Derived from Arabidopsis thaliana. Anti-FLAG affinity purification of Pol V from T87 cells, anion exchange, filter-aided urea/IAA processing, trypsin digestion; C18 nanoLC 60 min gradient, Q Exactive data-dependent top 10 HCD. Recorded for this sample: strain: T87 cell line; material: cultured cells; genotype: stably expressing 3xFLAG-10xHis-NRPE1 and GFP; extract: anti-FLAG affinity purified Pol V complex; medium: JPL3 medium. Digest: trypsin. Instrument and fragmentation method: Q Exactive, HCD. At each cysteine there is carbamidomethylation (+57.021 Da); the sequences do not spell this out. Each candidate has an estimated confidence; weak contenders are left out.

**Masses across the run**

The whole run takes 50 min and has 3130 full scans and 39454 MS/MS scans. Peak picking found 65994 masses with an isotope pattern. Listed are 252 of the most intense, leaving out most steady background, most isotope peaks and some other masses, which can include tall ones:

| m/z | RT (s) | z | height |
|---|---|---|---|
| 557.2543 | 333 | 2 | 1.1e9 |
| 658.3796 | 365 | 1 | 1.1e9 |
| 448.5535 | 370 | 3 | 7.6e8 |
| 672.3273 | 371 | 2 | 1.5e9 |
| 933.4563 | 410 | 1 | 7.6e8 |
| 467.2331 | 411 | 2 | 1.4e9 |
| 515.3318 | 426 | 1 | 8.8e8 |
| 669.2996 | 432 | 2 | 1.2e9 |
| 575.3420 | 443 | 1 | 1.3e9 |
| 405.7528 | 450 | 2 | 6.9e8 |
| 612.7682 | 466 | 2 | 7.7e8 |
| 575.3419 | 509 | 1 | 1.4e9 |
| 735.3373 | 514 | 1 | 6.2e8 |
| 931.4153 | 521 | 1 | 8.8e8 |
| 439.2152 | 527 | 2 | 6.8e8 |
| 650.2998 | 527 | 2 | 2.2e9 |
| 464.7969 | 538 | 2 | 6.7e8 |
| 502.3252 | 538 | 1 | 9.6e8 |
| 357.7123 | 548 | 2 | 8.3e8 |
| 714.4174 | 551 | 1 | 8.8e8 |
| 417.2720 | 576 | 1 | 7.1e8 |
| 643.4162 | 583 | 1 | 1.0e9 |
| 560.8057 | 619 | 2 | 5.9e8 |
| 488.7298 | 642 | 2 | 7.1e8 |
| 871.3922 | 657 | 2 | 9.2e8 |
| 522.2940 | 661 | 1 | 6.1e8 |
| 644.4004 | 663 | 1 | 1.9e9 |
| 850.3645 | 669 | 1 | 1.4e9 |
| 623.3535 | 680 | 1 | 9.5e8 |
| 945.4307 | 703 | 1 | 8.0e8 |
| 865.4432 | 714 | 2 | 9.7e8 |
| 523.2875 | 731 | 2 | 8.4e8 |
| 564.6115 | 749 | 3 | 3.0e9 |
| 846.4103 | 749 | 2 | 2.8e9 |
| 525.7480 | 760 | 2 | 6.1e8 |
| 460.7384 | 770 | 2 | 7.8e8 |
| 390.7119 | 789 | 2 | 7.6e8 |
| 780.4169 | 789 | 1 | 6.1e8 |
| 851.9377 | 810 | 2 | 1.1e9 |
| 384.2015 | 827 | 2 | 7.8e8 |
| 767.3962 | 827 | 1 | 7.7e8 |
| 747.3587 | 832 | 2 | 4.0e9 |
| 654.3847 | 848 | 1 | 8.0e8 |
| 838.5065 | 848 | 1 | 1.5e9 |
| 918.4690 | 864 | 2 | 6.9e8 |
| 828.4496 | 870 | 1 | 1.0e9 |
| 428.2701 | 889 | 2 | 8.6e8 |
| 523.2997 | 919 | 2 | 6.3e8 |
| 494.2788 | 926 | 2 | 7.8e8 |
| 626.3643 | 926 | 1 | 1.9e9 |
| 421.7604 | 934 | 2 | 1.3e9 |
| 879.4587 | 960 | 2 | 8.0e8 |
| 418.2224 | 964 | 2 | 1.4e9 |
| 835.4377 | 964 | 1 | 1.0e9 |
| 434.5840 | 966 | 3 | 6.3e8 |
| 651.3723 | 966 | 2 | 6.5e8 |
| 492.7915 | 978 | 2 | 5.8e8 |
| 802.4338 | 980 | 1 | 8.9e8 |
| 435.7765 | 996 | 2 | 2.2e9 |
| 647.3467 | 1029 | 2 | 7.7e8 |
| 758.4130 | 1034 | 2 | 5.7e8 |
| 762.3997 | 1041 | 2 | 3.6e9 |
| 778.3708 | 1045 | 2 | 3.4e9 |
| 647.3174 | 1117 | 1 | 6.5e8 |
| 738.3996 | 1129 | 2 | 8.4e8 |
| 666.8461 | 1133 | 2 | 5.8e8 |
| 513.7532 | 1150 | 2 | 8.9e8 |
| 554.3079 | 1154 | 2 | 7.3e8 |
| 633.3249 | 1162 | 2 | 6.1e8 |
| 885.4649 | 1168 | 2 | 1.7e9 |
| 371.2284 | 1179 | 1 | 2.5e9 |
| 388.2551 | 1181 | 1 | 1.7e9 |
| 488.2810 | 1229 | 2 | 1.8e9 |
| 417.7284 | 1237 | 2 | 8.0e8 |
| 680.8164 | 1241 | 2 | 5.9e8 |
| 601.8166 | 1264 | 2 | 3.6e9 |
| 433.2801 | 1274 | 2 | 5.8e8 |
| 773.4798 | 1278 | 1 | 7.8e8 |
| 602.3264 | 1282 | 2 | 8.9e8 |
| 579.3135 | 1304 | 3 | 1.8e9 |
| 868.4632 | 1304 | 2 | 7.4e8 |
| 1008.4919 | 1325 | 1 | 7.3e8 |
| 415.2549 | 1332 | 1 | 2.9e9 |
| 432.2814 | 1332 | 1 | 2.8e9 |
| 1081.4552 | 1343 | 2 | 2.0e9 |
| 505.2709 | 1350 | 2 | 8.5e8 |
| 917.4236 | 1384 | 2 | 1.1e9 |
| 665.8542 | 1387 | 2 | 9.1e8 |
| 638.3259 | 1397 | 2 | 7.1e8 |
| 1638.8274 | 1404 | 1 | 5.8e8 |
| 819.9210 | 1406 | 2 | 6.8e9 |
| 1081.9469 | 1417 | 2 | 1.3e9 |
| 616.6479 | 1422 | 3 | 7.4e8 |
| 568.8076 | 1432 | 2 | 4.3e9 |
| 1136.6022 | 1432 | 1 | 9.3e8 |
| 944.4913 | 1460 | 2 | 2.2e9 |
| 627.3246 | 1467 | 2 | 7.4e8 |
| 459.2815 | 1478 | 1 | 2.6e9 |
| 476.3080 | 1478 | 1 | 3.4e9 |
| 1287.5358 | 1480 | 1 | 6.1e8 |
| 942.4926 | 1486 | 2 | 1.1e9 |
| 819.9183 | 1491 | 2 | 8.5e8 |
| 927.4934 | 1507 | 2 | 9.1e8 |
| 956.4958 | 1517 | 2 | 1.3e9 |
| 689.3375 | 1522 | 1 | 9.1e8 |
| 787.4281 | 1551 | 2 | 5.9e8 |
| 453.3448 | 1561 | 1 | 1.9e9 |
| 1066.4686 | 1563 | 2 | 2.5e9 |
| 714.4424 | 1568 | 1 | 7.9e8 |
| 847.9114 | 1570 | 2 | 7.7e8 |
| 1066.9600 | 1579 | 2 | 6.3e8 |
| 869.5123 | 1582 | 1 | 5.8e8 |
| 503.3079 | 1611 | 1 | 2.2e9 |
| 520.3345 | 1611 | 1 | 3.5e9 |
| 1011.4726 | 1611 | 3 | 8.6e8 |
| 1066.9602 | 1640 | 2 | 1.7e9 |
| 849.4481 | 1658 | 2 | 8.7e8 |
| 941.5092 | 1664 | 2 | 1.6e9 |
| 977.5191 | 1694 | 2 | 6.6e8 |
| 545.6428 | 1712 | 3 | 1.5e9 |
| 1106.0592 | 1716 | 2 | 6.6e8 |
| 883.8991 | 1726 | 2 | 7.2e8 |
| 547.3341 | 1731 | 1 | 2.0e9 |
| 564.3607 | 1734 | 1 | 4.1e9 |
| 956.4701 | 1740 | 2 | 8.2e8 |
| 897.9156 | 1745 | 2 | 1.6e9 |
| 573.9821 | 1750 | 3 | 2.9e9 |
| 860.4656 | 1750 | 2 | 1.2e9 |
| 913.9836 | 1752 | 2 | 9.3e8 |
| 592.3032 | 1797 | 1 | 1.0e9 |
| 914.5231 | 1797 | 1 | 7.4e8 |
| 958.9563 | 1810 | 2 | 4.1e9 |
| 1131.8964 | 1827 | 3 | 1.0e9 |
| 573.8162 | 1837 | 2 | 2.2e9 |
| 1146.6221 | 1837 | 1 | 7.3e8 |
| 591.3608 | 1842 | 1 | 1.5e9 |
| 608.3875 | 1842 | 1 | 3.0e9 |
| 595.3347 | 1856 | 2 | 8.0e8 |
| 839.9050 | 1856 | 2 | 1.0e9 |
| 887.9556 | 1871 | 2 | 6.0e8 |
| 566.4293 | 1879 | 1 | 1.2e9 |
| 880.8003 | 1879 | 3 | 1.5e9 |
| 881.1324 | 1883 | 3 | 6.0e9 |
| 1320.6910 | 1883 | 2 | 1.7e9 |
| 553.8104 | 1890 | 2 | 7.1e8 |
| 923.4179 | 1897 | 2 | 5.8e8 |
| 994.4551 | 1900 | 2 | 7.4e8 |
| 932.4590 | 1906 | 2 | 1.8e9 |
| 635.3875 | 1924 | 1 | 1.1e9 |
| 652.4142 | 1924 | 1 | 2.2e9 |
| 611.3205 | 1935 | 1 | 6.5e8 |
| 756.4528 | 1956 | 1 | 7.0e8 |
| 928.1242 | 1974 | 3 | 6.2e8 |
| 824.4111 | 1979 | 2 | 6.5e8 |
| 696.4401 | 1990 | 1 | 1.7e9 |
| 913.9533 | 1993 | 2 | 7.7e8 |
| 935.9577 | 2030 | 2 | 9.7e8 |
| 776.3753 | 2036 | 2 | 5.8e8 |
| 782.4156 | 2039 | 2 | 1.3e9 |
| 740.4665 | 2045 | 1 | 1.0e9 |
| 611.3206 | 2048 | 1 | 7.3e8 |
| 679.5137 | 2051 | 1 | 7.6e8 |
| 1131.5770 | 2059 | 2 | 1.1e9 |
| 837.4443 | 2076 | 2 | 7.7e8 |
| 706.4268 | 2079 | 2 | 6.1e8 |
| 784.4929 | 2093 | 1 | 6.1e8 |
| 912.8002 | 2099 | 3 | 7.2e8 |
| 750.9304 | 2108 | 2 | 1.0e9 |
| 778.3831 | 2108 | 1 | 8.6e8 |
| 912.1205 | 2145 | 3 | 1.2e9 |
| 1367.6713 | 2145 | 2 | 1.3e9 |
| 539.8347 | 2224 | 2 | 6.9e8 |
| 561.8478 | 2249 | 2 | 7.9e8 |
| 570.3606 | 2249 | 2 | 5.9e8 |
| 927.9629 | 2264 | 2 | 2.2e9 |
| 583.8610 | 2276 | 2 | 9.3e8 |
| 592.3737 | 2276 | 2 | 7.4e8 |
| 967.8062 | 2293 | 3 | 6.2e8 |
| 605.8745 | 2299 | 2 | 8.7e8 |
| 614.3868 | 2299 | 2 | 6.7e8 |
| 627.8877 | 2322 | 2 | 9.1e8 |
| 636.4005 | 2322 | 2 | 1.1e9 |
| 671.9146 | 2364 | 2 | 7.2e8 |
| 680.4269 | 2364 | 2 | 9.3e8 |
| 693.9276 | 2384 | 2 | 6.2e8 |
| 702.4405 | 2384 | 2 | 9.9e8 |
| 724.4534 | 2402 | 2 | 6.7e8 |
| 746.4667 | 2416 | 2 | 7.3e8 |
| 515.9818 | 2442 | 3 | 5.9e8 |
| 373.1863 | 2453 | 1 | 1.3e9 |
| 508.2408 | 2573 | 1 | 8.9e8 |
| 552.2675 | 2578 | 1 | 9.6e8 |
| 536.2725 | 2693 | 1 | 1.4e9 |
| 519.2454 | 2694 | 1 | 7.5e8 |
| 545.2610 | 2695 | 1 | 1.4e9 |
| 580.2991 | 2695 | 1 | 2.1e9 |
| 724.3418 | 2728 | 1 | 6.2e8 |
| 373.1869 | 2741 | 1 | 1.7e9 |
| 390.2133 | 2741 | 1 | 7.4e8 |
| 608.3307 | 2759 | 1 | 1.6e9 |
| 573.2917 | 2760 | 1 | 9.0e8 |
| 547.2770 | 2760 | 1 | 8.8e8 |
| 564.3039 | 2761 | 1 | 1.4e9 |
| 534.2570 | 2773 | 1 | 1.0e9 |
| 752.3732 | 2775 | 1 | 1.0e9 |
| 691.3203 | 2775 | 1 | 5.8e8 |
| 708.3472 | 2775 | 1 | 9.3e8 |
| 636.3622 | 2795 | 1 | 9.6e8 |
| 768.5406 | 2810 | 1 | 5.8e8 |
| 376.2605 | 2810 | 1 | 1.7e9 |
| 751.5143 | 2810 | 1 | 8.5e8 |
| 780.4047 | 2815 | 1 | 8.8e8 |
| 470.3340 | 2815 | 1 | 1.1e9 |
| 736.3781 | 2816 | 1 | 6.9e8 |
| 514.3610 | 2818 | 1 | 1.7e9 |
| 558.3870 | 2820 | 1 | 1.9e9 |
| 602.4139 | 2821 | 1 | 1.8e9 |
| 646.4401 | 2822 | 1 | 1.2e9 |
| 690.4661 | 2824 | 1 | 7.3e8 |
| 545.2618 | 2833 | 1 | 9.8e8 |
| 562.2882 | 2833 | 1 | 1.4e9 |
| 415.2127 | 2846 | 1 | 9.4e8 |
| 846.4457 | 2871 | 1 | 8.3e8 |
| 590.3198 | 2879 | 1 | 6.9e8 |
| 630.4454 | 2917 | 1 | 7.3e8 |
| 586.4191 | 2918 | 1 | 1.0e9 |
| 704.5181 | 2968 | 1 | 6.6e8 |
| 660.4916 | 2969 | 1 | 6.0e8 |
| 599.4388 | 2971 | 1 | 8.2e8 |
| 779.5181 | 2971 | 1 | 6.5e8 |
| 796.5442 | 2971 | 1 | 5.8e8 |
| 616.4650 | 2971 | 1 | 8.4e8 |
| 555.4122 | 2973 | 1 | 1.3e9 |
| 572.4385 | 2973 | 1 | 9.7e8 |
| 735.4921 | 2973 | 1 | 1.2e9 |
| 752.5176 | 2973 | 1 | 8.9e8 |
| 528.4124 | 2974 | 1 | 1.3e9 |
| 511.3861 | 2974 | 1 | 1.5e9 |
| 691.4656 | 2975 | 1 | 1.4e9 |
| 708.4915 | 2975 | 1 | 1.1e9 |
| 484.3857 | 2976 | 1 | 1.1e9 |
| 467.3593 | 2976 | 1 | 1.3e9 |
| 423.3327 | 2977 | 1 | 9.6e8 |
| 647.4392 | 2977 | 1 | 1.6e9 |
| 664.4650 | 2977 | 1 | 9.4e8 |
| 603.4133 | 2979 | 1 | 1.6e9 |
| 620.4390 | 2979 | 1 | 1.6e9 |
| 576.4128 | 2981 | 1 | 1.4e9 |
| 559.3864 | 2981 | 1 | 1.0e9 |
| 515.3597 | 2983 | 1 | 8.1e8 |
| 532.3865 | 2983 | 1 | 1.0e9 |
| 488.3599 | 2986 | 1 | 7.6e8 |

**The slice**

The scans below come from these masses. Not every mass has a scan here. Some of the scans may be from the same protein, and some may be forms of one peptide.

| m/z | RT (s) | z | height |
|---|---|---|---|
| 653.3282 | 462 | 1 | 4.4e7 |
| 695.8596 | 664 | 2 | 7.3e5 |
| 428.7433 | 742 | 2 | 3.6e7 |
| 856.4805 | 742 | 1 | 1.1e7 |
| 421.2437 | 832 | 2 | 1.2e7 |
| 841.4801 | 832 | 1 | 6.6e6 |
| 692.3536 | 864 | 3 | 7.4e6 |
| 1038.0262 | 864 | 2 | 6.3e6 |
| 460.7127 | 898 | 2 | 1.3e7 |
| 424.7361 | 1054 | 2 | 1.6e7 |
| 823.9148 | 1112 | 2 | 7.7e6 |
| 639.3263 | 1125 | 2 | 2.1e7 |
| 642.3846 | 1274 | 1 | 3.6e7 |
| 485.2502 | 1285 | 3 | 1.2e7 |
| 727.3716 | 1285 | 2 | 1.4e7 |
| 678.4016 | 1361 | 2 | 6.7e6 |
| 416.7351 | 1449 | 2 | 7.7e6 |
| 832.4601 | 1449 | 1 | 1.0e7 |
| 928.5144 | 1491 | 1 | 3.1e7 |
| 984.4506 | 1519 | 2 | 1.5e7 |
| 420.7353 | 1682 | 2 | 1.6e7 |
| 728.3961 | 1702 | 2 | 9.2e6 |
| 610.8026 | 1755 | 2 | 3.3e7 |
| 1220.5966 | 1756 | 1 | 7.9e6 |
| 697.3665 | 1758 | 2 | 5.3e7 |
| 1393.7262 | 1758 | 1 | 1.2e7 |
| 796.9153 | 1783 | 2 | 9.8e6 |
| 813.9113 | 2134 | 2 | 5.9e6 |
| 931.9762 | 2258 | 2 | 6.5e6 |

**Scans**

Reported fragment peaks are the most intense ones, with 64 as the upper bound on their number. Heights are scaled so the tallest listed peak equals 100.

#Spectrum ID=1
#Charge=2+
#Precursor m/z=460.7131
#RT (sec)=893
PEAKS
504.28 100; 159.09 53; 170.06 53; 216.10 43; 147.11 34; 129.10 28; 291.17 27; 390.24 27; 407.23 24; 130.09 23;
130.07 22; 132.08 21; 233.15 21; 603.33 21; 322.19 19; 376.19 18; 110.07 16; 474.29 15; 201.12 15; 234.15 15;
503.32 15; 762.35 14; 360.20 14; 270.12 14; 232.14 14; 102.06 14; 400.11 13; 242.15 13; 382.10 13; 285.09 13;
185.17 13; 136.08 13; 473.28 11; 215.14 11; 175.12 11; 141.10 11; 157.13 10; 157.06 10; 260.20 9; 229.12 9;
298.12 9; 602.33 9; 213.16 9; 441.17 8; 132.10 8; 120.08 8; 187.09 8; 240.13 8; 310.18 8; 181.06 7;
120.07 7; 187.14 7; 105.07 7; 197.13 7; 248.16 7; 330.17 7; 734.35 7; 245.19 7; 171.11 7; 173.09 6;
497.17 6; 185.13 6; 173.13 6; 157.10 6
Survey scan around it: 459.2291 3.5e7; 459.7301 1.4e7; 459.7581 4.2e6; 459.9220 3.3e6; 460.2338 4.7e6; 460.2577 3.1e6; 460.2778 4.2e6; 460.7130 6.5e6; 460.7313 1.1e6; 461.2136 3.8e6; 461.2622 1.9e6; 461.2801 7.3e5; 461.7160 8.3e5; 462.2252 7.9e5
Ranked matches:
#1 WDDPPYK: almost certain
Source protein: Alpha-xylosidase 1 (XYL1, Q9S7Y7)
Labelled peaks: 504.28 [y4], 159.09 [Imm-W], 147.11 [y1], 129.10 [y1-H2O], 407.23 [y3], 130.09 [y1-NH3], 136.08 [Imm-Y], 310.18 [y2]

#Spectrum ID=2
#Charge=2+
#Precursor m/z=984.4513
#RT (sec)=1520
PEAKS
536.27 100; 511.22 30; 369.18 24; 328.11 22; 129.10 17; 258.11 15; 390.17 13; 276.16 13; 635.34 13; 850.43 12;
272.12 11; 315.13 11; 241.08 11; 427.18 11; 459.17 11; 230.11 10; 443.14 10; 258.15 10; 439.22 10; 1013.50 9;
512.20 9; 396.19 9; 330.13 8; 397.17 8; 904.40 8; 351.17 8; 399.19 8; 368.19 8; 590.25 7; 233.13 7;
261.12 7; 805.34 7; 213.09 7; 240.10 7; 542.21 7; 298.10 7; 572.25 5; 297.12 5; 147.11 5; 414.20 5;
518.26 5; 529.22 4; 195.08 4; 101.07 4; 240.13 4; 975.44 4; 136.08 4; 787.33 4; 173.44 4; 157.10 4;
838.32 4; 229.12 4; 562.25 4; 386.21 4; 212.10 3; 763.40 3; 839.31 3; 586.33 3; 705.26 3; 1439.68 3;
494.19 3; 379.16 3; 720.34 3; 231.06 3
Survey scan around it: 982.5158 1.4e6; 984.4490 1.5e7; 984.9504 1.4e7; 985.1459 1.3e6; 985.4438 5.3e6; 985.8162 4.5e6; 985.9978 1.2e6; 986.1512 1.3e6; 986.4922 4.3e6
Ranked matches:
#1 QEGVDPDDVYSQVPYEK: almost certain
Source protein: Leucine aminopeptidase (LKHA4, Q9FY49)
Labelled peaks: 536.27 [y4], 511.22 [b5-H2O], 369.18 [internal GVDP], 328.11 [internal DPD], 129.10 [y1-H2O], 258.11 [b2], 390.17 [internal PYE], 276.16 [y2], 635.34 [y5], 850.43 [y7], 272.12 [internal GVD], 315.13 [b3], 241.08 [b2-NH3], 427.18 [internal VDPD], 230.11 [a2], 443.14 [internal DPDD], 258.15 [y2-H2O], 439.22 [y3], 1013.50 [y8], 512.20 [b5-NH3], 396.19 [b4-H2O], 330.13 [internal DDV], 397.17 [b4-NH3], 590.25 [internal PDDVY], 233.13 [internal PY-CO], 261.12 [internal PY], 213.09 [internal DP], 240.10 [b2-H2O], 298.10 [b3-NH3], 297.12 [b3-H2O], 147.11 [y1], 414.20 [b4], 518.26 [y4-H2O], 529.22 [b5], 101.07 [a1], 975.44 [precursor-H2O²⁺], 136.08 [Imm-Y], 157.10 [internal GV], 838.32 [b8-H2O], 386.21 [a4], 763.40 [y6], 839.31 [b8-NH3], 1439.68 [y12], 379.16 [internal YSQ], 720.34 [y12²⁺], 231.06 [internal DD]

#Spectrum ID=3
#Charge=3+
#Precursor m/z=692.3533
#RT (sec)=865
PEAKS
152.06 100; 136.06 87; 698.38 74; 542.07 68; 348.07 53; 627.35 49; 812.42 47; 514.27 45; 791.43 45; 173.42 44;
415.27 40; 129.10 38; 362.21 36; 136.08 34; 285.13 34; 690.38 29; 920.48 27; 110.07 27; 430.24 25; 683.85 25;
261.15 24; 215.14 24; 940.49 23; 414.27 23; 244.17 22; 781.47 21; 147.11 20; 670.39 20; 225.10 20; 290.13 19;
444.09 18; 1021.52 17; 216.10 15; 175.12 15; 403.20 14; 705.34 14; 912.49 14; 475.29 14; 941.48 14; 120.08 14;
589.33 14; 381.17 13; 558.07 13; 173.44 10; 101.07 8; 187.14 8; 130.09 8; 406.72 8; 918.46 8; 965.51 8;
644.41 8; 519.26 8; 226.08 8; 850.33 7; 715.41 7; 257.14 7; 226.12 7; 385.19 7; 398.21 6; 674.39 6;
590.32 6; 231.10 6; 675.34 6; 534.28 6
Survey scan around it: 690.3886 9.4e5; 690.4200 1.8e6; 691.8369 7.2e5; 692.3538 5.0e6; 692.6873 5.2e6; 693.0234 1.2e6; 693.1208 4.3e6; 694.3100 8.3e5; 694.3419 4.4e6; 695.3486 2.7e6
Ranked matches:
#1 IRDELANQNTETTNLTNK: almost certain
Source protein: Uncharacterized protein (At2g16460, A0A178VYD8)
Labelled peaks: 698.38 [b6], 627.35 [b5], 812.42 [b7], 514.27 [b4], 791.43 [y7], 129.10 [y1-H2O], 362.21 [y3], 690.38 [y6], 920.48 [y8], 261.15 [y2], 940.49 [b8], 147.11 [y1], 1021.52 [y9], 912.49 [a8], 475.29 [y4], 589.33 [y5], 101.07 [Imm-Q], 130.09 [y1-NH3], 406.72 [b7²⁺], 519.26 [b9-NH3²⁺], 398.21 [b7-NH3²⁺]

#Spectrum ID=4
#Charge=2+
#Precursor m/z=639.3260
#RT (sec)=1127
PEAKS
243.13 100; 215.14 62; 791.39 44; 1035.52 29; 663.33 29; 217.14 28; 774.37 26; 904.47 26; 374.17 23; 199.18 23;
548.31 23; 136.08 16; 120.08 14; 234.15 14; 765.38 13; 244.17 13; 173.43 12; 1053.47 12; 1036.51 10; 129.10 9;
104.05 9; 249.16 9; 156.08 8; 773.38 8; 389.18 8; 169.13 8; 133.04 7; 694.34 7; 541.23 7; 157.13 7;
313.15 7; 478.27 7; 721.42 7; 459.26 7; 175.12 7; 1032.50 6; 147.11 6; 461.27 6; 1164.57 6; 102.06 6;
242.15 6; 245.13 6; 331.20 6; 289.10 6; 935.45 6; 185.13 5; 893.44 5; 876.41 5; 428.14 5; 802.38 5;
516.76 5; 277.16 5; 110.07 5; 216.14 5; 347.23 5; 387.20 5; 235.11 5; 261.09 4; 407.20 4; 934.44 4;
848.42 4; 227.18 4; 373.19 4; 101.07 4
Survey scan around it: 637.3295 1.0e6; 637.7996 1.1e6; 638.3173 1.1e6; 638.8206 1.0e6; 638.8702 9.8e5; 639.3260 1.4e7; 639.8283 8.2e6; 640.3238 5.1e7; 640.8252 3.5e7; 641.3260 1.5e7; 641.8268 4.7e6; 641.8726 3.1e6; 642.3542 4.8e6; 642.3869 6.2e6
Ranked matches:
#1 IEMIQDSNLSK: almost certain
Source protein: Uncharacterized protein (At2g16460, A0A178VYD8)
Labelled peaks: 243.13 [b2], 215.14 [a2], 791.39 [y7], 1035.52 [y9], 663.33 [y6], 217.14 [internal MI-CO], 774.37 [y7-NH3], 904.47 [y8], 374.17 [b3], 548.31 [y5], 234.15 [y2], 129.10 [y1-H2O], 104.05 [Imm-M], 773.38 [y7-H2O], 147.11 [y1], 461.27 [y4], 102.06 [Imm-E], 242.15 [internal IQ], 245.13 [internal MI], 347.23 [y3], 261.09 [internal EM], 373.19 [internal MIQ], 101.07 [Imm-Q]

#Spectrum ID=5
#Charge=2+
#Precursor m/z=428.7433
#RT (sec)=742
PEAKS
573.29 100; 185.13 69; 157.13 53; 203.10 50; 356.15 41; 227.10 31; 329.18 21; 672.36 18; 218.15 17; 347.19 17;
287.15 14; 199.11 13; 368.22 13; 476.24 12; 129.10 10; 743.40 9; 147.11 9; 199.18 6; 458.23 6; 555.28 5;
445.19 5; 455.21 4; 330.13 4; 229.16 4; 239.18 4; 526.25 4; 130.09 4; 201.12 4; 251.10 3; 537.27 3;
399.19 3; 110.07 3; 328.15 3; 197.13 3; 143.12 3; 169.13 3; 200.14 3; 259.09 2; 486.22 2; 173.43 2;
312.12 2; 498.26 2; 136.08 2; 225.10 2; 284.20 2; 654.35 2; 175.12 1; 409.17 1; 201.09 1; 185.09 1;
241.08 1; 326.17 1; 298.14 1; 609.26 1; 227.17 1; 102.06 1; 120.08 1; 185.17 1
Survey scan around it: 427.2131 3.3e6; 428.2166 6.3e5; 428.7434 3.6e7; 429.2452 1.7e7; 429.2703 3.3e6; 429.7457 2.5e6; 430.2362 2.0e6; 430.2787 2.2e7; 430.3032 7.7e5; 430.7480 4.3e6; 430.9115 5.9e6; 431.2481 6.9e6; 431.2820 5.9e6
Ranked matches:
#1 LAVPEEAK: almost certain
Source protein: Leucine aminopeptidase (LKHA4, Q9FY49)
Labelled peaks: 573.29 [y5], 185.13 [b2], 157.13 [a2], 356.15 [internal PEE], 227.10 [internal PE], 329.18 [y3-H2O], 672.36 [y6], 218.15 [y2], 347.19 [y3], 287.15 [y5²⁺], 199.11 [internal PE-CO], 476.24 [y4], 129.10 [y1-H2O], 743.40 [y7], 147.11 [y1], 458.23 [y4-H2O], 555.28 [y5-H2O], 455.21 [internal VPEE], 330.13 [internal EEA], 130.09 [y1-NH3], 201.12 [y2-NH3], 197.13 [internal VP], 169.13 [internal VP-CO], 200.14 [y2-H2O], 259.09 [internal EE], 312.12 [internal EEA-H2O], 284.20 [b3], 654.35 [y6-H2O], 201.09 [internal EA], 241.08 [internal EE-H2O], 326.17 [internal VPE], 102.06 [Imm-E]

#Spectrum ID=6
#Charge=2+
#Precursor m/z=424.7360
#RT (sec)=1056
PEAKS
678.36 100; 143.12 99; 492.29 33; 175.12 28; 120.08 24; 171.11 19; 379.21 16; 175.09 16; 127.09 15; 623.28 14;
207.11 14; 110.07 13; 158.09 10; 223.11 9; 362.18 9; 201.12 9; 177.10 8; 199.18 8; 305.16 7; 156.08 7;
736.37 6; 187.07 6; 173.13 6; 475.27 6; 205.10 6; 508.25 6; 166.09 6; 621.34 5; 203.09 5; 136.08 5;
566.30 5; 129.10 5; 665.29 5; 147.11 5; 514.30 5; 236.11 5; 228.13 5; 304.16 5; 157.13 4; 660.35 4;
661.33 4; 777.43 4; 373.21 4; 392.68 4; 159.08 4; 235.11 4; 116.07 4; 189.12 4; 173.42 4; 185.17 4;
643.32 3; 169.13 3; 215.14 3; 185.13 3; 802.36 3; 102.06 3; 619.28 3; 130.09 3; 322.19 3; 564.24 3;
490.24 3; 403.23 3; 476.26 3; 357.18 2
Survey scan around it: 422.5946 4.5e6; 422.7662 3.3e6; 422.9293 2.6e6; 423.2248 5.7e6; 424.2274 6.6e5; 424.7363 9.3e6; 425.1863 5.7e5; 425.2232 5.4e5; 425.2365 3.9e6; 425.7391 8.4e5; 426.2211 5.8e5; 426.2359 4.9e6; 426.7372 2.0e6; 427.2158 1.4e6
Ranked matches:
#1 AVGELGFR: almost certain
Source protein: Leucine aminopeptidase (LKHA4, Q9FY49)
Labelled peaks: 678.36 [y6], 143.12 [a2], 492.29 [y4], 175.12 [y1], 120.08 [Imm-F], 171.11 [b2], 379.21 [y3], 158.09 [y1-NH3], 362.18 [y3-NH3], 177.10 [internal GF-CO], 305.16 [y2-NH3], 187.07 [internal GE], 475.27 [y4-NH3], 205.10 [internal GF], 621.34 [y5], 228.13 [b3], 660.35 [y6-H2O], 661.33 [y6-NH3], 777.43 [y7], 159.08 [internal GE-CO], 102.06 [Imm-E], 322.19 [y2], 357.18 [b4]

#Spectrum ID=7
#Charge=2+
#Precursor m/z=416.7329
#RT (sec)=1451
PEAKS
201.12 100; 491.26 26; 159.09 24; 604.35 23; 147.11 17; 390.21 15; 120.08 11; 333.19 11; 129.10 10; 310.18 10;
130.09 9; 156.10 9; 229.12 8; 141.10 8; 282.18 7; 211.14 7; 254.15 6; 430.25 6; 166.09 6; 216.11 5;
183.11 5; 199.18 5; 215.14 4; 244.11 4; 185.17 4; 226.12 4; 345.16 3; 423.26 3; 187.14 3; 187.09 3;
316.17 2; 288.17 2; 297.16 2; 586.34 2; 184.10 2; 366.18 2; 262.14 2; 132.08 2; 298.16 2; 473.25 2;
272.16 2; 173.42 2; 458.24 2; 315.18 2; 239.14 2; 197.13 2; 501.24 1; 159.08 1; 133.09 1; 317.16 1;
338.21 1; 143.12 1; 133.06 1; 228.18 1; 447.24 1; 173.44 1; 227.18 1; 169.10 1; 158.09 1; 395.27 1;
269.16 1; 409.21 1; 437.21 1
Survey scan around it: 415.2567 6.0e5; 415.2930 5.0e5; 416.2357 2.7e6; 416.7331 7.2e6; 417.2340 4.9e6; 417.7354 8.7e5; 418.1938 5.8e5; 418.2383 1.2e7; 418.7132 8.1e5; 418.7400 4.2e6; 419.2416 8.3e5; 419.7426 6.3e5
Ranked matches:
#1 DIITGWK: almost certain
Source protein: Glutamate decarboxylase 1 (GAD1, Q42521)
Labelled peaks: 201.12 [a2], 491.26 [y4], 159.09 [Imm-W], 604.35 [y5], 147.11 [y1], 390.21 [y3], 333.19 [y2], 129.10 [y1-H2O], 130.09 [y1-NH3], 229.12 [b2], 254.15 [internal ITG-H2O], 216.11 [internal GW-CO], 199.18 [internal II-CO], 215.14 [internal IT], 244.11 [internal GW], 345.16 [internal TGW], 187.14 [internal IT-CO], 316.17 [y2-NH3], 586.34 [y5-H2O], 473.25 [y4-H2O], 272.16 [internal ITG], 458.24 [internal ITGW], 315.18 [y2-H2O], 197.13 [internal IT-H2O], 159.08 [internal TG], 227.18 [internal II]

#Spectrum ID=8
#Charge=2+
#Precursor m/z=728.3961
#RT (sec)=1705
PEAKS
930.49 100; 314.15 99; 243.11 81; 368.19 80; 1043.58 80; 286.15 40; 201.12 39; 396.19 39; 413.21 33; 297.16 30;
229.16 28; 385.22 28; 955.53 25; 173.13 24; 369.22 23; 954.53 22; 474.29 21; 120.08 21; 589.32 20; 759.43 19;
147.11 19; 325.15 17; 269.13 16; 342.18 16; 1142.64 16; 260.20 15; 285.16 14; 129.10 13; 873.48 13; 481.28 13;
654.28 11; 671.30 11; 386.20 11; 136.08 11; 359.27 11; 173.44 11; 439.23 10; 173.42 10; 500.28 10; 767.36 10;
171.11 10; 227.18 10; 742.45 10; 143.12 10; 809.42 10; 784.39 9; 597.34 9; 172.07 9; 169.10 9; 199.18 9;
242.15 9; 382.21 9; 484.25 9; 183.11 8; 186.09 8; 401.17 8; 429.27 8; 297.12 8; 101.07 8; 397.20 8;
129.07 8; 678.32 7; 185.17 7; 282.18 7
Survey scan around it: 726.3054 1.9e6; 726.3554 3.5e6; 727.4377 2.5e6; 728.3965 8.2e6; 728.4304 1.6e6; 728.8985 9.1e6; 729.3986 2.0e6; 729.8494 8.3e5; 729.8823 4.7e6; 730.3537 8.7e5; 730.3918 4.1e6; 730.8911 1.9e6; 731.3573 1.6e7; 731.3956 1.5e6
Ranked matches:
#1 AGNAVIGNGIDDVLK: almost certain
Source protein: V-type proton ATPase subunit H (VHA-H, Q9LX65)
Labelled peaks: 930.49 [y9], 314.15 [b4], 243.11 [b3], 1043.58 [y10], 286.15 [a4], 396.19 [b5-NH3], 413.21 [b5], 385.22 [a5], 474.29 [y4], 589.32 [y5], 759.43 [y7], 147.11 [y1], 342.18 [internal GNAV], 1142.64 [y11], 260.20 [y2], 285.16 [internal NAV], 129.10 [y1-H2O], 873.48 [y8], 359.27 [y3], 171.11 [internal AV], 143.12 [internal AV-CO], 172.07 [internal GN], 186.09 [internal NA], 401.17 [internal GIDD], 297.12 [b4-NH3], 101.07 [a2], 129.07 [b2]

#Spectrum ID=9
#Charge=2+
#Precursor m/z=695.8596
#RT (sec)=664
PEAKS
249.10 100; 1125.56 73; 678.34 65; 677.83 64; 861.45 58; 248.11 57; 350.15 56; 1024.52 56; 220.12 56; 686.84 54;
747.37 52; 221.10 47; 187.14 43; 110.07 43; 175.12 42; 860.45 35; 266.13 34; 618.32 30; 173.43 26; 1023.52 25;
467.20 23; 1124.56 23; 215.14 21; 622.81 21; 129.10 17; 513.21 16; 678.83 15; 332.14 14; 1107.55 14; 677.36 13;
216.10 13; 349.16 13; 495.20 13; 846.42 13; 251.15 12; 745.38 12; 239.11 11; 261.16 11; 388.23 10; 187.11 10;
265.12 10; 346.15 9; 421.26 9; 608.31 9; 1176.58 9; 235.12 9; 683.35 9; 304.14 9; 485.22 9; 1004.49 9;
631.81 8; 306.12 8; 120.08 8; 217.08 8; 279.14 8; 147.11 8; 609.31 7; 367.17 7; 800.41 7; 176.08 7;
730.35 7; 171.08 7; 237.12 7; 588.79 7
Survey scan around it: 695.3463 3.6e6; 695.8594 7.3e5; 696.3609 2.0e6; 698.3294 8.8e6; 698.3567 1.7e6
Ranked matches:
#1 TIATSATHYNGVR: almost certain
Source protein: Alpha-xylosidase 1 (XYL1, Q9S7Y7)
Labelled peaks: 187.14 [a2], 110.07 [Imm-H], 175.12 [y1], 215.14 [b2], 846.42 [y7], 745.38 [y6], 608.31 [y5], 1176.58 [y11], 1004.49 [y9], 588.79 [y11²⁺]

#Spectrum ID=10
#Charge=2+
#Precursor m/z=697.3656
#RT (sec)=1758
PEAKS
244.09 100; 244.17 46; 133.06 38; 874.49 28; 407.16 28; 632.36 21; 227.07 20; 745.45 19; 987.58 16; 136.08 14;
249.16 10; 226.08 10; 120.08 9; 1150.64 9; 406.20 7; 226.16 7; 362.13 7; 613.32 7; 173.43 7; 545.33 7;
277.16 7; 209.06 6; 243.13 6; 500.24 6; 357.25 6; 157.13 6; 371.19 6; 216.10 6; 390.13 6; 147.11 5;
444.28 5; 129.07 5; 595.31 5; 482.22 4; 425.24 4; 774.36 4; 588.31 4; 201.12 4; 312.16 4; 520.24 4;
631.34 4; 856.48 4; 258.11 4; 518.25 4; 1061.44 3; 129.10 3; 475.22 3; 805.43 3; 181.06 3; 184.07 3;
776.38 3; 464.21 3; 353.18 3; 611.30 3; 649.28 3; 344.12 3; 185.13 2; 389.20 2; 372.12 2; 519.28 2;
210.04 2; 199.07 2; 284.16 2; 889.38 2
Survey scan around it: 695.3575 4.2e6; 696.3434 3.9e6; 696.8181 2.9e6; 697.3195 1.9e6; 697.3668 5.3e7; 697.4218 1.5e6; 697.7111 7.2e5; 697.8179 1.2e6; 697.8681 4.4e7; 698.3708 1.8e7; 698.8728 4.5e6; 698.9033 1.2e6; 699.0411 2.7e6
Ranked matches:
#1 DQYLEISTSLPK: almost certain
Source protein: Alpha-xylosidase 1 (XYL1, Q9S7Y7) (or a close relative)
Labelled peaks: 244.09 [b2], 244.17 [y2], 874.49 [y8], 407.16 [b3], 632.36 [y6], 227.07 [b2-NH3], 745.45 [y7], 987.58 [y9], 136.08 [Imm-Y], 249.16 [internal YL-CO], 226.08 [b2-H2O], 1150.64 [y10], 406.20 [internal YLE], 226.16 [y2-H2O], 545.33 [y5], 277.16 [internal YL], 243.13 [internal LE], 357.25 [y3], 216.10 [a2], 390.13 [b3-NH3], 147.11 [y1], 444.28 [y4], 201.12 [internal IS], 520.24 [b4], 631.34 [y11-NH3²⁺], 856.48 [y8-H2O], 129.10 [y1-H2O], 649.28 [b5], 389.20 [internal ISTS], 519.28 [internal YLEI]

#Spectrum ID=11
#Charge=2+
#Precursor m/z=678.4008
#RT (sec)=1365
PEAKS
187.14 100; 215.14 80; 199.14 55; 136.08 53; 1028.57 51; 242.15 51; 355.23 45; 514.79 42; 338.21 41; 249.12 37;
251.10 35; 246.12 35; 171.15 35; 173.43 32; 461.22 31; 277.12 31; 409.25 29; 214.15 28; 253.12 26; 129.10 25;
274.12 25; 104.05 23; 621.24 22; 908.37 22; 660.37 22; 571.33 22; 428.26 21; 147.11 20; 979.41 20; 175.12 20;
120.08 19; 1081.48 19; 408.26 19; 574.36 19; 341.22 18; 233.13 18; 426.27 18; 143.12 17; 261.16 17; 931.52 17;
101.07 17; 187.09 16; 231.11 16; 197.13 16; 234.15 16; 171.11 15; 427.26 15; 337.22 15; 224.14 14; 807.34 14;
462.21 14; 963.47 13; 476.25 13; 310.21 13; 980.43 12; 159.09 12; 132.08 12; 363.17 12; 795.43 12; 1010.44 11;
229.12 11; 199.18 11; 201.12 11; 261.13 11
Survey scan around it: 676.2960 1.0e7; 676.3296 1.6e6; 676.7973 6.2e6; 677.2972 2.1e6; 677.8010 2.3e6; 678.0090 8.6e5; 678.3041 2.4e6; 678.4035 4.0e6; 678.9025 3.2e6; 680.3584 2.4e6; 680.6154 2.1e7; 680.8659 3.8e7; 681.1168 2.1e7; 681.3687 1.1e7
Ranked matches:
#1 TILPTQQGGLISK: almost certain
Source protein: Alpha-xylosidase 1 (XYL1, Q9S7Y7)
Labelled peaks: 187.14 [a2], 215.14 [b2], 1028.57 [y10], 514.79 [y10²⁺], 129.10 [y1-H2O], 571.33 [y11²⁺], 147.11 [y1], 574.36 [y6], 341.22 [internal GGLI], 931.52 [y9], 101.07 [Imm-Q], 197.13 [b2-H2O], 234.15 [y2], 310.21 [b3-H2O]

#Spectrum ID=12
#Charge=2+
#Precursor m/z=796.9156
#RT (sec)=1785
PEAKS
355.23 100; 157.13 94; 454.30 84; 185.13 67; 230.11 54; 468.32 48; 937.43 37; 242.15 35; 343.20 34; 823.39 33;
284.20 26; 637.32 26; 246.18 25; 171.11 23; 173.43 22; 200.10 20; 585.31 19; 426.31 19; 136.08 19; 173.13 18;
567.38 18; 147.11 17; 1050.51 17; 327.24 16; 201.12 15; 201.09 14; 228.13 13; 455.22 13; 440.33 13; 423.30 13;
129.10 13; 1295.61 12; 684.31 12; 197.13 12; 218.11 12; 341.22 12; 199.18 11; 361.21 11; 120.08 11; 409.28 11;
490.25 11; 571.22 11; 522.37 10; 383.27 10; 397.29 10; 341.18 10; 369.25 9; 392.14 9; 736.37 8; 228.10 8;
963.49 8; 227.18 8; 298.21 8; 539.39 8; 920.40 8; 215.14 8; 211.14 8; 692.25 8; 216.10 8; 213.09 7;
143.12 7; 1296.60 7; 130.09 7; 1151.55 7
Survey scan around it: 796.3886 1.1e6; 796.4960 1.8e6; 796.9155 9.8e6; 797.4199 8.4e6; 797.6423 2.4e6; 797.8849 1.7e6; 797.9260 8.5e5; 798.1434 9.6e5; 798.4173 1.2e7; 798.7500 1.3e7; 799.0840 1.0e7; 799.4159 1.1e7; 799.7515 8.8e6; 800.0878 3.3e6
Ranked matches:
#1 AILGSTLNGEFEDVK: almost certain
Source protein: Glutamate decarboxylase 1 (GAD1, Q42521) (or a close relative)
Labelled peaks: 355.23 [b4], 157.13 [a2], 185.13 [b2], 937.43 [y8], 343.20 [y3-H2O], 823.39 [y7], 284.20 [internal ILG], 637.32 [y5], 246.18 [y2], 171.11 [internal LG], 147.11 [y1], 1050.51 [y9], 327.24 [a4], 228.13 [internal LN], 129.10 [y1-H2O], 1295.61 [y12], 197.13 [internal TL-H2O], 199.18 [internal IL-CO], 361.21 [y3], 120.08 [Imm-F], 490.25 [y4], 392.14 [internal FED], 227.18 [internal IL], 298.21 [b3], 920.40 [y8-NH3], 215.14 [internal TL], 143.12 [internal LG-CO], 130.09 [y1-NH3], 1151.55 [y10]

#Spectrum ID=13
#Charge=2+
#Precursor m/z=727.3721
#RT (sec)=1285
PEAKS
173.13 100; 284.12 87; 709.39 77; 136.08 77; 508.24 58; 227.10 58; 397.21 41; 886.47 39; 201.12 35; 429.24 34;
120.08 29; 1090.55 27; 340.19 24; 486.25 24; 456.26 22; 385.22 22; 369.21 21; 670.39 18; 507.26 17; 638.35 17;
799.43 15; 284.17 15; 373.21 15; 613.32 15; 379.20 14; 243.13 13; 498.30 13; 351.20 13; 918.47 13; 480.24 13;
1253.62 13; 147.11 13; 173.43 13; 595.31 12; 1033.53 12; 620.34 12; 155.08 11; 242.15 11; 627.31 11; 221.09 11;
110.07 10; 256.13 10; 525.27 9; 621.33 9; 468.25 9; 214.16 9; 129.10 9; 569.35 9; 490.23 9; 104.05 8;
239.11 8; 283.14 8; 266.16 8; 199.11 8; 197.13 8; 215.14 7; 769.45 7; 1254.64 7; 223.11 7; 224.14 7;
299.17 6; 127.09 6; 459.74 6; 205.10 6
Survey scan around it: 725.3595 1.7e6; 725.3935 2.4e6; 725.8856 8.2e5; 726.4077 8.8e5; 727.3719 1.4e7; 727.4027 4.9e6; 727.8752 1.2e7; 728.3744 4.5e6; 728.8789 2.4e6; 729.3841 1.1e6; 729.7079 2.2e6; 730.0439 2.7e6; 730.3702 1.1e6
Ranked matches:
#1 SIYGFSETIATHK: almost certain
Source protein: Alpha-xylosidase 1 (XYL1, Q9S7Y7)
Labelled peaks: 173.13 [a2], 136.08 [Imm-Y], 886.47 [y8], 201.12 [b2], 120.08 [Imm-F], 1090.55 [y10], 456.26 [y4], 385.22 [y3], 670.39 [y6], 799.43 [y7], 284.17 [y2], 1253.62 [y11], 147.11 [y1], 1033.53 [y9], 627.31 [y11²⁺], 110.07 [Imm-H], 129.10 [y1-H2O], 569.35 [y5], 266.16 [y2-H2O]

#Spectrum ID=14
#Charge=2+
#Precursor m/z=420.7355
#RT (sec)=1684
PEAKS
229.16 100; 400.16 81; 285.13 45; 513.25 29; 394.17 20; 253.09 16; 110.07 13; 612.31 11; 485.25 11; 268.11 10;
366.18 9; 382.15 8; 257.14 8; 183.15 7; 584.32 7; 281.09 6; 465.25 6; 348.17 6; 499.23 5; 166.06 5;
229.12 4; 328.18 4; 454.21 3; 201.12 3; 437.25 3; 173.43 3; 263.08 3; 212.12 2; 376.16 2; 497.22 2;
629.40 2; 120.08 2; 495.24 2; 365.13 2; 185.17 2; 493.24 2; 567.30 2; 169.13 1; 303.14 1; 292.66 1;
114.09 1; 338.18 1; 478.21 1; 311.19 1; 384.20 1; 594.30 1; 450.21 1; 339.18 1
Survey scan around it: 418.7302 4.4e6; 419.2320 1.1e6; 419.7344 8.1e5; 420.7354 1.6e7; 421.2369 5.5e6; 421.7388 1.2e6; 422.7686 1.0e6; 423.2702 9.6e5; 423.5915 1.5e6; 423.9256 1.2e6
Ranked matches:
#1 FHDLVPI: highly likely
Source protein: Alpha-xylosidase 1 (XYL1, Q9S7Y7)
Labelled peaks: 229.16 [y2], 400.16 [b3], 285.13 [b2], 513.25 [b4], 253.09 [internal HD], 110.07 [Imm-H], 612.31 [b5], 485.25 [a4], 366.18 [internal HDL], 382.15 [b3-H2O], 257.14 [a2], 584.32 [a5], 465.25 [internal HDLV], 229.12 [internal DL], 328.18 [internal DLV], 201.12 [internal DL-CO], 120.08 [Imm-F], 495.24 [b4-H2O], 114.09 [y1-H2O], 594.30 [b5-H2O]

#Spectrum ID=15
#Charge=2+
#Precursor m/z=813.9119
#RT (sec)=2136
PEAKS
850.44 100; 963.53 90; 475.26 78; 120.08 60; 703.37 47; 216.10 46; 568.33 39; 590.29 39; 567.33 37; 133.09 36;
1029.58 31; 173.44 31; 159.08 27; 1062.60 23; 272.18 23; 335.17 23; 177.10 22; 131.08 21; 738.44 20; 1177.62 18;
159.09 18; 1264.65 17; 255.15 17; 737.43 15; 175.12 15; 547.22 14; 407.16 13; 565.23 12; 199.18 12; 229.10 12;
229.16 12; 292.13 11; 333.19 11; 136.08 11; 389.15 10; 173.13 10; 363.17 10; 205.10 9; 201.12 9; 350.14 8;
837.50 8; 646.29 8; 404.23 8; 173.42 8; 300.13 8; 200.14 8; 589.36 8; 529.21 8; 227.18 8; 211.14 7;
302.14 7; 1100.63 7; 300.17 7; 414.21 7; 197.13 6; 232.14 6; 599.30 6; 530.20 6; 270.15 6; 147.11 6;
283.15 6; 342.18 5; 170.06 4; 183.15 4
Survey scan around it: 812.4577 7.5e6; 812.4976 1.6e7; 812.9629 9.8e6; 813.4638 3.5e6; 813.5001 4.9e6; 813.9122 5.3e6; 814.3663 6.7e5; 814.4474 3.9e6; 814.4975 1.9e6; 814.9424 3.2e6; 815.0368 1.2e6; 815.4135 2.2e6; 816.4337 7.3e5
Ranked matches:
#1 SAGFSDVLFLDAATGR: almost certain
Source protein: Branched-chain-amino-acid aminotransferase 6 (BCAT6, Q9LPM9)
Labelled peaks: 850.44 [y8], 963.53 [y9], 475.26 [y5], 120.08 [Imm-F], 703.37 [y7], 216.10 [b3], 590.29 [y6], 159.08 [b2], 1062.60 [y10], 335.17 [a4], 177.10 [internal GF-CO], 131.08 [a2], 1177.62 [y11], 1264.65 [y12], 175.12 [y1], 547.22 [b6-H2O], 407.16 [internal GFSD], 565.23 [b6], 292.13 [internal GFS], 333.19 [y3], 363.17 [b4], 205.10 [internal GF], 350.14 [internal FSD], 404.23 [y4], 302.14 [internal SDV], 232.14 [y2]

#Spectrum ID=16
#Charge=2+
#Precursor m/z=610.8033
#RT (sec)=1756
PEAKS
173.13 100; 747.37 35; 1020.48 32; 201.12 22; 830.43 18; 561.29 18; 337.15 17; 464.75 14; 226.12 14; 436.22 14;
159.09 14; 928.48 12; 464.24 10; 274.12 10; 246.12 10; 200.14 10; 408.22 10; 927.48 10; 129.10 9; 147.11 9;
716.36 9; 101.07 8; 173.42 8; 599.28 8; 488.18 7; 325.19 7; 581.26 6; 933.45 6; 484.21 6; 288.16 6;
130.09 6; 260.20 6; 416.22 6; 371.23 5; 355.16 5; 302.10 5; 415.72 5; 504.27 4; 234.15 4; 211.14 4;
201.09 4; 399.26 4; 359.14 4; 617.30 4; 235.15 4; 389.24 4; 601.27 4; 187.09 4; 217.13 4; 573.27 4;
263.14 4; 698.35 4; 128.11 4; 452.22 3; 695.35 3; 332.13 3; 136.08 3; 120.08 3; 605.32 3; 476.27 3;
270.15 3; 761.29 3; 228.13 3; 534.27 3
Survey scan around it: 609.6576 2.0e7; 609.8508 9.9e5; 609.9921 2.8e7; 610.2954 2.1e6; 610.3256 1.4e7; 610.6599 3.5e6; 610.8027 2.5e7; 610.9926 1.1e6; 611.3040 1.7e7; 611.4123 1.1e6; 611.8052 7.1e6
Ranked matches:
#1 TVSWWGDEIK: almost certain
Source protein: Alpha-xylosidase 1 (XYL1, Q9S7Y7)
Labelled peaks: 173.13 [a2], 747.37 [y6], 1020.48 [y8], 201.12 [b2], 561.29 [y5], 159.09 [Imm-W], 274.12 [internal SW], 246.12 [internal SW-CO], 129.10 [y1-H2O], 147.11 [y1], 488.18 [internal WGDE], 933.45 [y7], 288.16 [b3], 130.09 [y1-NH3], 260.20 [y2], 371.23 [y3-H2O], 302.10 [internal GDE], 504.27 [y4], 359.14 [internal WGD], 389.24 [y3], 270.15 [b3-H2O]

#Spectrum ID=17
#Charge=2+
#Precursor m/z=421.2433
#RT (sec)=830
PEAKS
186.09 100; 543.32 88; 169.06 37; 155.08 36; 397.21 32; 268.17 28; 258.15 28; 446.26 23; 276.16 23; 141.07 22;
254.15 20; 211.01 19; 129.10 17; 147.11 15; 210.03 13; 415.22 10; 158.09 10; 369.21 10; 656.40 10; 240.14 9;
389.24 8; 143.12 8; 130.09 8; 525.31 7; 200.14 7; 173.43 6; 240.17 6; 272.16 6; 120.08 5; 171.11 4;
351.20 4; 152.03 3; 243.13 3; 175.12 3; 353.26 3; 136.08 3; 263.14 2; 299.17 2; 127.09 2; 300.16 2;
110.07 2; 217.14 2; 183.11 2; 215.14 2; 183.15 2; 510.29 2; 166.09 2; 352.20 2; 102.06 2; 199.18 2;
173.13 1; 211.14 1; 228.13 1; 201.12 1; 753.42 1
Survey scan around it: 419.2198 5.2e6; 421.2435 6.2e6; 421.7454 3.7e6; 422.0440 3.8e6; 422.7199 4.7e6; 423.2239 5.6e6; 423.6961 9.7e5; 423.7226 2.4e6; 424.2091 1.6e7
Ranked matches:
#1 ANIPGIEK: almost certain
Source protein: Leucine aminopeptidase (LKHA4, Q9FY49)
Labelled peaks: 186.09 [b2], 543.32 [y5], 169.06 [b2-NH3], 155.08 [internal PG], 397.21 [internal PGIE], 268.17 [internal IPG], 258.15 [y2-H2O], 446.26 [y4], 276.16 [y2], 129.10 [y1-H2O], 147.11 [y1], 158.09 [a2], 656.40 [y6], 389.24 [y3], 143.12 [internal GI-CO], 130.09 [y1-NH3], 525.31 [y5-H2O], 200.14 [internal NI-CO], 272.16 [y5²⁺], 171.11 [internal GI], 243.13 [internal IE], 299.17 [b3], 127.09 [internal PG-CO], 300.16 [internal GIE], 215.14 [internal IE-CO], 183.15 [internal IP-CO], 102.06 [Imm-E], 211.14 [internal IP], 228.13 [internal NI], 753.42 [y7-NH3]

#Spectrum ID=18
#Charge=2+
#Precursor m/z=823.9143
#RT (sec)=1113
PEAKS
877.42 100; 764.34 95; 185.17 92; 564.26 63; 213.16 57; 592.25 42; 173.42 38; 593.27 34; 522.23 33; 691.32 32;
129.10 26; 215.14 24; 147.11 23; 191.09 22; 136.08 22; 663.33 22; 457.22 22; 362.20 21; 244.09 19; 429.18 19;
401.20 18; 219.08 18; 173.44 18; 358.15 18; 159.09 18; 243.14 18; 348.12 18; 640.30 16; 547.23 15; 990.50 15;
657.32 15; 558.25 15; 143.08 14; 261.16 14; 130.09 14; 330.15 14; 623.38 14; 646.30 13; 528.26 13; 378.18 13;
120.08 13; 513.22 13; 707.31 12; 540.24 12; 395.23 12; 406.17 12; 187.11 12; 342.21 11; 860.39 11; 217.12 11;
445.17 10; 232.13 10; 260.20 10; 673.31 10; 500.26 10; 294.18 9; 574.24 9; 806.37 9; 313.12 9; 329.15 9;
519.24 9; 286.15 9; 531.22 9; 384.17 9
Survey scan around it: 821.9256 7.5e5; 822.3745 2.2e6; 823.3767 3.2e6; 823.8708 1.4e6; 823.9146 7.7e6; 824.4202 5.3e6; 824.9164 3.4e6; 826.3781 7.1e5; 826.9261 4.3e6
Ranked matches:
#1 VIESNNILGNACTNK: almost certain
Source protein: DNA-directed RNA polymerase I subunit 1 (NRPA1, Q9SVY0)
Labelled peaks: 877.42 [y8], 764.34 [y7], 185.17 [a2], 213.16 [b2], 593.27 [y5], 522.23 [y4], 129.10 [y1-H2O], 215.14 [internal IE-CO], 147.11 [y1], 362.20 [y3], 243.14 [internal IE], 640.30 [b6-NH3], 990.50 [y9], 657.32 [b6], 261.16 [y2], 130.09 [y1-NH3], 707.31 [y6], 860.39 [y8-NH3]

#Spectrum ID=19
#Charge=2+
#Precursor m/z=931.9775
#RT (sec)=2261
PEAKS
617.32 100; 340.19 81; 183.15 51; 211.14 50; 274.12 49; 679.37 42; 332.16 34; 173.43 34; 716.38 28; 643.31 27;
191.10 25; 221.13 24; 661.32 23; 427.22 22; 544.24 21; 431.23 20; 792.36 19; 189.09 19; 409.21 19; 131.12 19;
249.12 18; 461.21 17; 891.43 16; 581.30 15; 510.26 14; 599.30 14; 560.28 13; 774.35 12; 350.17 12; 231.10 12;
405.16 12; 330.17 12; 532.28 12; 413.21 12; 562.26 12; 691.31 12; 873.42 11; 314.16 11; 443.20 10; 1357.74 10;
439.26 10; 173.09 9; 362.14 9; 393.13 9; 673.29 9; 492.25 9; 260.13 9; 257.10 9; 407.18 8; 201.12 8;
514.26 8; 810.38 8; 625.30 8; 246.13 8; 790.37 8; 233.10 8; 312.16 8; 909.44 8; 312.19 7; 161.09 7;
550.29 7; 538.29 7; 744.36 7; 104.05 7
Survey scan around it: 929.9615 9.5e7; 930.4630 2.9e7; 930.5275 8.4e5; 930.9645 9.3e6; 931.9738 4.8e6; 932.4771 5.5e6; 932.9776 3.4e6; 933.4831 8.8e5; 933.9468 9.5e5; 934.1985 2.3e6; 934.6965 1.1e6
Ranked matches:
#1 LCMTPPTLEQFVEAVK: about even
Source protein: Branched-chain-amino-acid aminotransferase 6 (BCAT6, Q9LPM9), if the peptide is right
Labelled peaks: 274.12 [b2], 679.37 [y12²⁺], 405.16 [b3], 1357.74 [y12], 246.13 [a2], 104.05 [Imm-M]

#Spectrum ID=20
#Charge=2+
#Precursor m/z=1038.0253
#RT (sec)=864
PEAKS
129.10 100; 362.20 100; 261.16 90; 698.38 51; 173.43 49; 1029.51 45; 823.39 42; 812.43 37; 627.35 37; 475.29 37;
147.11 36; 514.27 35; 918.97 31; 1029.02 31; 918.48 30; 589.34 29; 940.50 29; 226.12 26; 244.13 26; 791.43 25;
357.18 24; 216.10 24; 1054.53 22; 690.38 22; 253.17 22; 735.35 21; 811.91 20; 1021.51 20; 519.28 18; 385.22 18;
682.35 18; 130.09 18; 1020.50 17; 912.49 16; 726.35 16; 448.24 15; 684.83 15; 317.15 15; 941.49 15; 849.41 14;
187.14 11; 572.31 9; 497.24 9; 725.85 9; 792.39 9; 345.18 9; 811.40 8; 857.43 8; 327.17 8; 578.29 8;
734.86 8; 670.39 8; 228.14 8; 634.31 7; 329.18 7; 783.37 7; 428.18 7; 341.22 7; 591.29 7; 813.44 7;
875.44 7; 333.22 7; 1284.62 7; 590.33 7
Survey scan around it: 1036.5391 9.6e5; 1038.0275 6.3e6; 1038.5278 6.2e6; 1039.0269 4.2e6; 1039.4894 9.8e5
Same neutral mass as scan 3, in a different charge state and at about the same time. Shared peaks include scan 3's y1, y2, y3, y4, y5, y6, y7 and y9.
Ranked matches:
#1 IRDELANQNTETTNLTNK: almost certain
Source protein: Uncharacterized protein (At2g16460, A0A178VYD8)
Labelled peaks: 129.10 [y1-H2O], 362.20 [y3], 261.16 [y2], 698.38 [b6], 1029.51 [precursor-NH3²⁺], 812.43 [b7], 627.35 [b5], 475.29 [y4], 147.11 [y1], 514.27 [b4], 1029.02 [precursor-H2O²⁺], 589.34 [y5], 940.50 [b8], 244.13 [y2-NH3], 791.43 [y7], 216.10 [internal NT], 1054.53 [b9], 690.38 [y6], 253.17 [b2-NH3], 735.35 [b13-NH3²⁺], 1021.51 [y9], 385.22 [b3], 130.09 [y1-NH3], 912.49 [a8], 684.83 [b12-NH3²⁺], 317.15 [internal TTN], 572.31 [y5-NH3], 497.24 [b4-NH3], 345.18 [y3-NH3], 857.43 [b15²⁺], 578.29 [b10²⁺], 734.86 [b13-H2O²⁺], 670.39 [a6], 228.14 [internal NL], 634.31 [b11-NH3²⁺], 329.18 [internal TNL], 1284.62 [b11]

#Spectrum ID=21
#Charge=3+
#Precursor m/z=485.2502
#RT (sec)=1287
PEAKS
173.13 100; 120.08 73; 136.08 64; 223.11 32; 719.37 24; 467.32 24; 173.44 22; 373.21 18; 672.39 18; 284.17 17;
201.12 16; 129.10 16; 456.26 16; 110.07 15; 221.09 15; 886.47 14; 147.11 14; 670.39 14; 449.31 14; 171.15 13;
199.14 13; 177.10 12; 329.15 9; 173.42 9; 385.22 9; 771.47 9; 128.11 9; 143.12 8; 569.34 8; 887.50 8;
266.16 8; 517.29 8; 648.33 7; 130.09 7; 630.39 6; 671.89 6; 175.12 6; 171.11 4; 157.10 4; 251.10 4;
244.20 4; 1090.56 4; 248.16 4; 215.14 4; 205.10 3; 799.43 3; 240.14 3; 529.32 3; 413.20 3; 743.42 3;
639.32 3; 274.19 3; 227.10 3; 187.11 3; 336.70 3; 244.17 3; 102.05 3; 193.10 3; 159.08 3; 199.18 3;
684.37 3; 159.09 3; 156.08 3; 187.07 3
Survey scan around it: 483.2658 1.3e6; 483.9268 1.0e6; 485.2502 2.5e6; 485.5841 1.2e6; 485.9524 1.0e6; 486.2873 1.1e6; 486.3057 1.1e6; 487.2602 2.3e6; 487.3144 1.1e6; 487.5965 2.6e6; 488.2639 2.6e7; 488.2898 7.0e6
Same neutral mass as scan 13, at another charge and at about the same time. Shared peaks include scan 13's y2, y3, y4, y5, y6, y7, y8 and y10.
Ranked matches:
#1 SIYGFSETIATHK: almost certain
Source protein: Alpha-xylosidase 1 (XYL1, Q9S7Y7)
Labelled peaks: 173.13 [a2], 120.08 [Imm-F], 136.08 [Imm-Y], 284.17 [y2], 201.12 [b2], 129.10 [y1-H2O], 456.26 [y4], 110.07 [Imm-H], 221.09 [internal YG], 886.47 [y8], 147.11 [y1], 670.39 [y6], 177.10 [internal GF-CO], 385.22 [y3], 569.34 [y5], 266.16 [y2-H2O], 130.09 [y1-NH3], 1090.56 [y10], 215.14 [internal TI], 205.10 [internal GF], 799.43 [y7], 102.05 [Imm-E], 193.10 [internal YG-CO]

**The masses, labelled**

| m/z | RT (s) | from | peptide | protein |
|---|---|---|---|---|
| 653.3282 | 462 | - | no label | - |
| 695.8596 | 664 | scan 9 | TIATSATHYNGVR | XYL1 |
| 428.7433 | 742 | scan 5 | LAVPEEAK | LKHA4 |
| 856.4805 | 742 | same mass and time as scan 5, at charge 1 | LAVPEEAK | LKHA4 |
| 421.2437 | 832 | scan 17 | ANIPGIEK | LKHA4 |
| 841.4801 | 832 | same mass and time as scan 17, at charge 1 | ANIPGIEK | LKHA4 |
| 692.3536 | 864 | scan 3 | IRDELANQNTETTNLTNK | Uncharacterized protein (A0A178VYD8) |
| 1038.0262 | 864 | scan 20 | IRDELANQNTETTNLTNK | Uncharacterized protein (A0A178VYD8) |
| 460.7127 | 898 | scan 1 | WDDPPYK | XYL1 |
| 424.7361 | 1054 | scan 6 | AVGELGFR | LKHA4 |
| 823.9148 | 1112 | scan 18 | VIESNNILGNACTNK | NRPA1 |
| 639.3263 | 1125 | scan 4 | IEMIQDSNLSK | Uncharacterized protein (A0A178VYD8) |
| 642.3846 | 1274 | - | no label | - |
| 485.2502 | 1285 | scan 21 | SIYGFSETIATHK | XYL1 |
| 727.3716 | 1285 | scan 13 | SIYGFSETIATHK | XYL1 |
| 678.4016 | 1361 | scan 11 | TILPTQQGGLISK | XYL1 |
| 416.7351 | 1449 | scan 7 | DIITGWK | GAD1 |
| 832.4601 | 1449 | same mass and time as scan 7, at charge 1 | DIITGWK | GAD1 |
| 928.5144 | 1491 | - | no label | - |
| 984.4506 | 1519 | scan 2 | QEGVDPDDVYSQVPYEK | LKHA4 |
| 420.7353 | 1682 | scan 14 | FHDLVPI | XYL1 |
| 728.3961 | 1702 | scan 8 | AGNAVIGNGIDDVLK | VHA-H |
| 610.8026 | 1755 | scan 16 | TVSWWGDEIK | XYL1 |
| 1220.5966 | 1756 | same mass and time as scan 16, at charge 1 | TVSWWGDEIK | XYL1 |
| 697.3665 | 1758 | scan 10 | DQYLEISTSLPK | XYL1 (or a close relative) |
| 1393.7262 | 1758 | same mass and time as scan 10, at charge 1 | DQYLEISTSLPK | XYL1 (or a close relative) |
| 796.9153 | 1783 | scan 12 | AILGSTLNGEFEDVK | GAD1 (or a close relative) |
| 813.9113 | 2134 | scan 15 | SAGFSDVLFLDAATGR | BCAT6 |
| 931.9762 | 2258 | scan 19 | LCMTPPTLEQFVEAVK (uncertain) | BCAT6, if the peptide is right |

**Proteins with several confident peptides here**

- Scans 1, 9, 10, 11, 13, 14, 16 and 21: 7 peptides of Alpha-xylosidase 1 (XYL1, Q9S7Y7). These scans cover residues 162-173, 417-426, 428-434, 482-488, 502-514, 520-532 and 753-765 of its 915 residues. 1 of the peptides could also come from a close relative.
- Scans 2, 5, 6 and 17: 4 peptides of Leucine aminopeptidase (LKHA4, Q9FY49). These scans cover residues 173-180, 216-223, 383-399 and 443-450 of its 616 residues.
- Scans 3, 4 and 20: 2 peptides of Uncharacterized protein (At2g16460, A0A178VYD8). These scans cover residues 105-115 and 171-188 of its 230 residues.
- Scans 7 and 12: 2 peptides of Glutamate decarboxylase 1 (GAD1, Q42521). These scans cover residues 208-222 and 483-489 of its 502 residues. 1 of the peptides could also come from a close relative.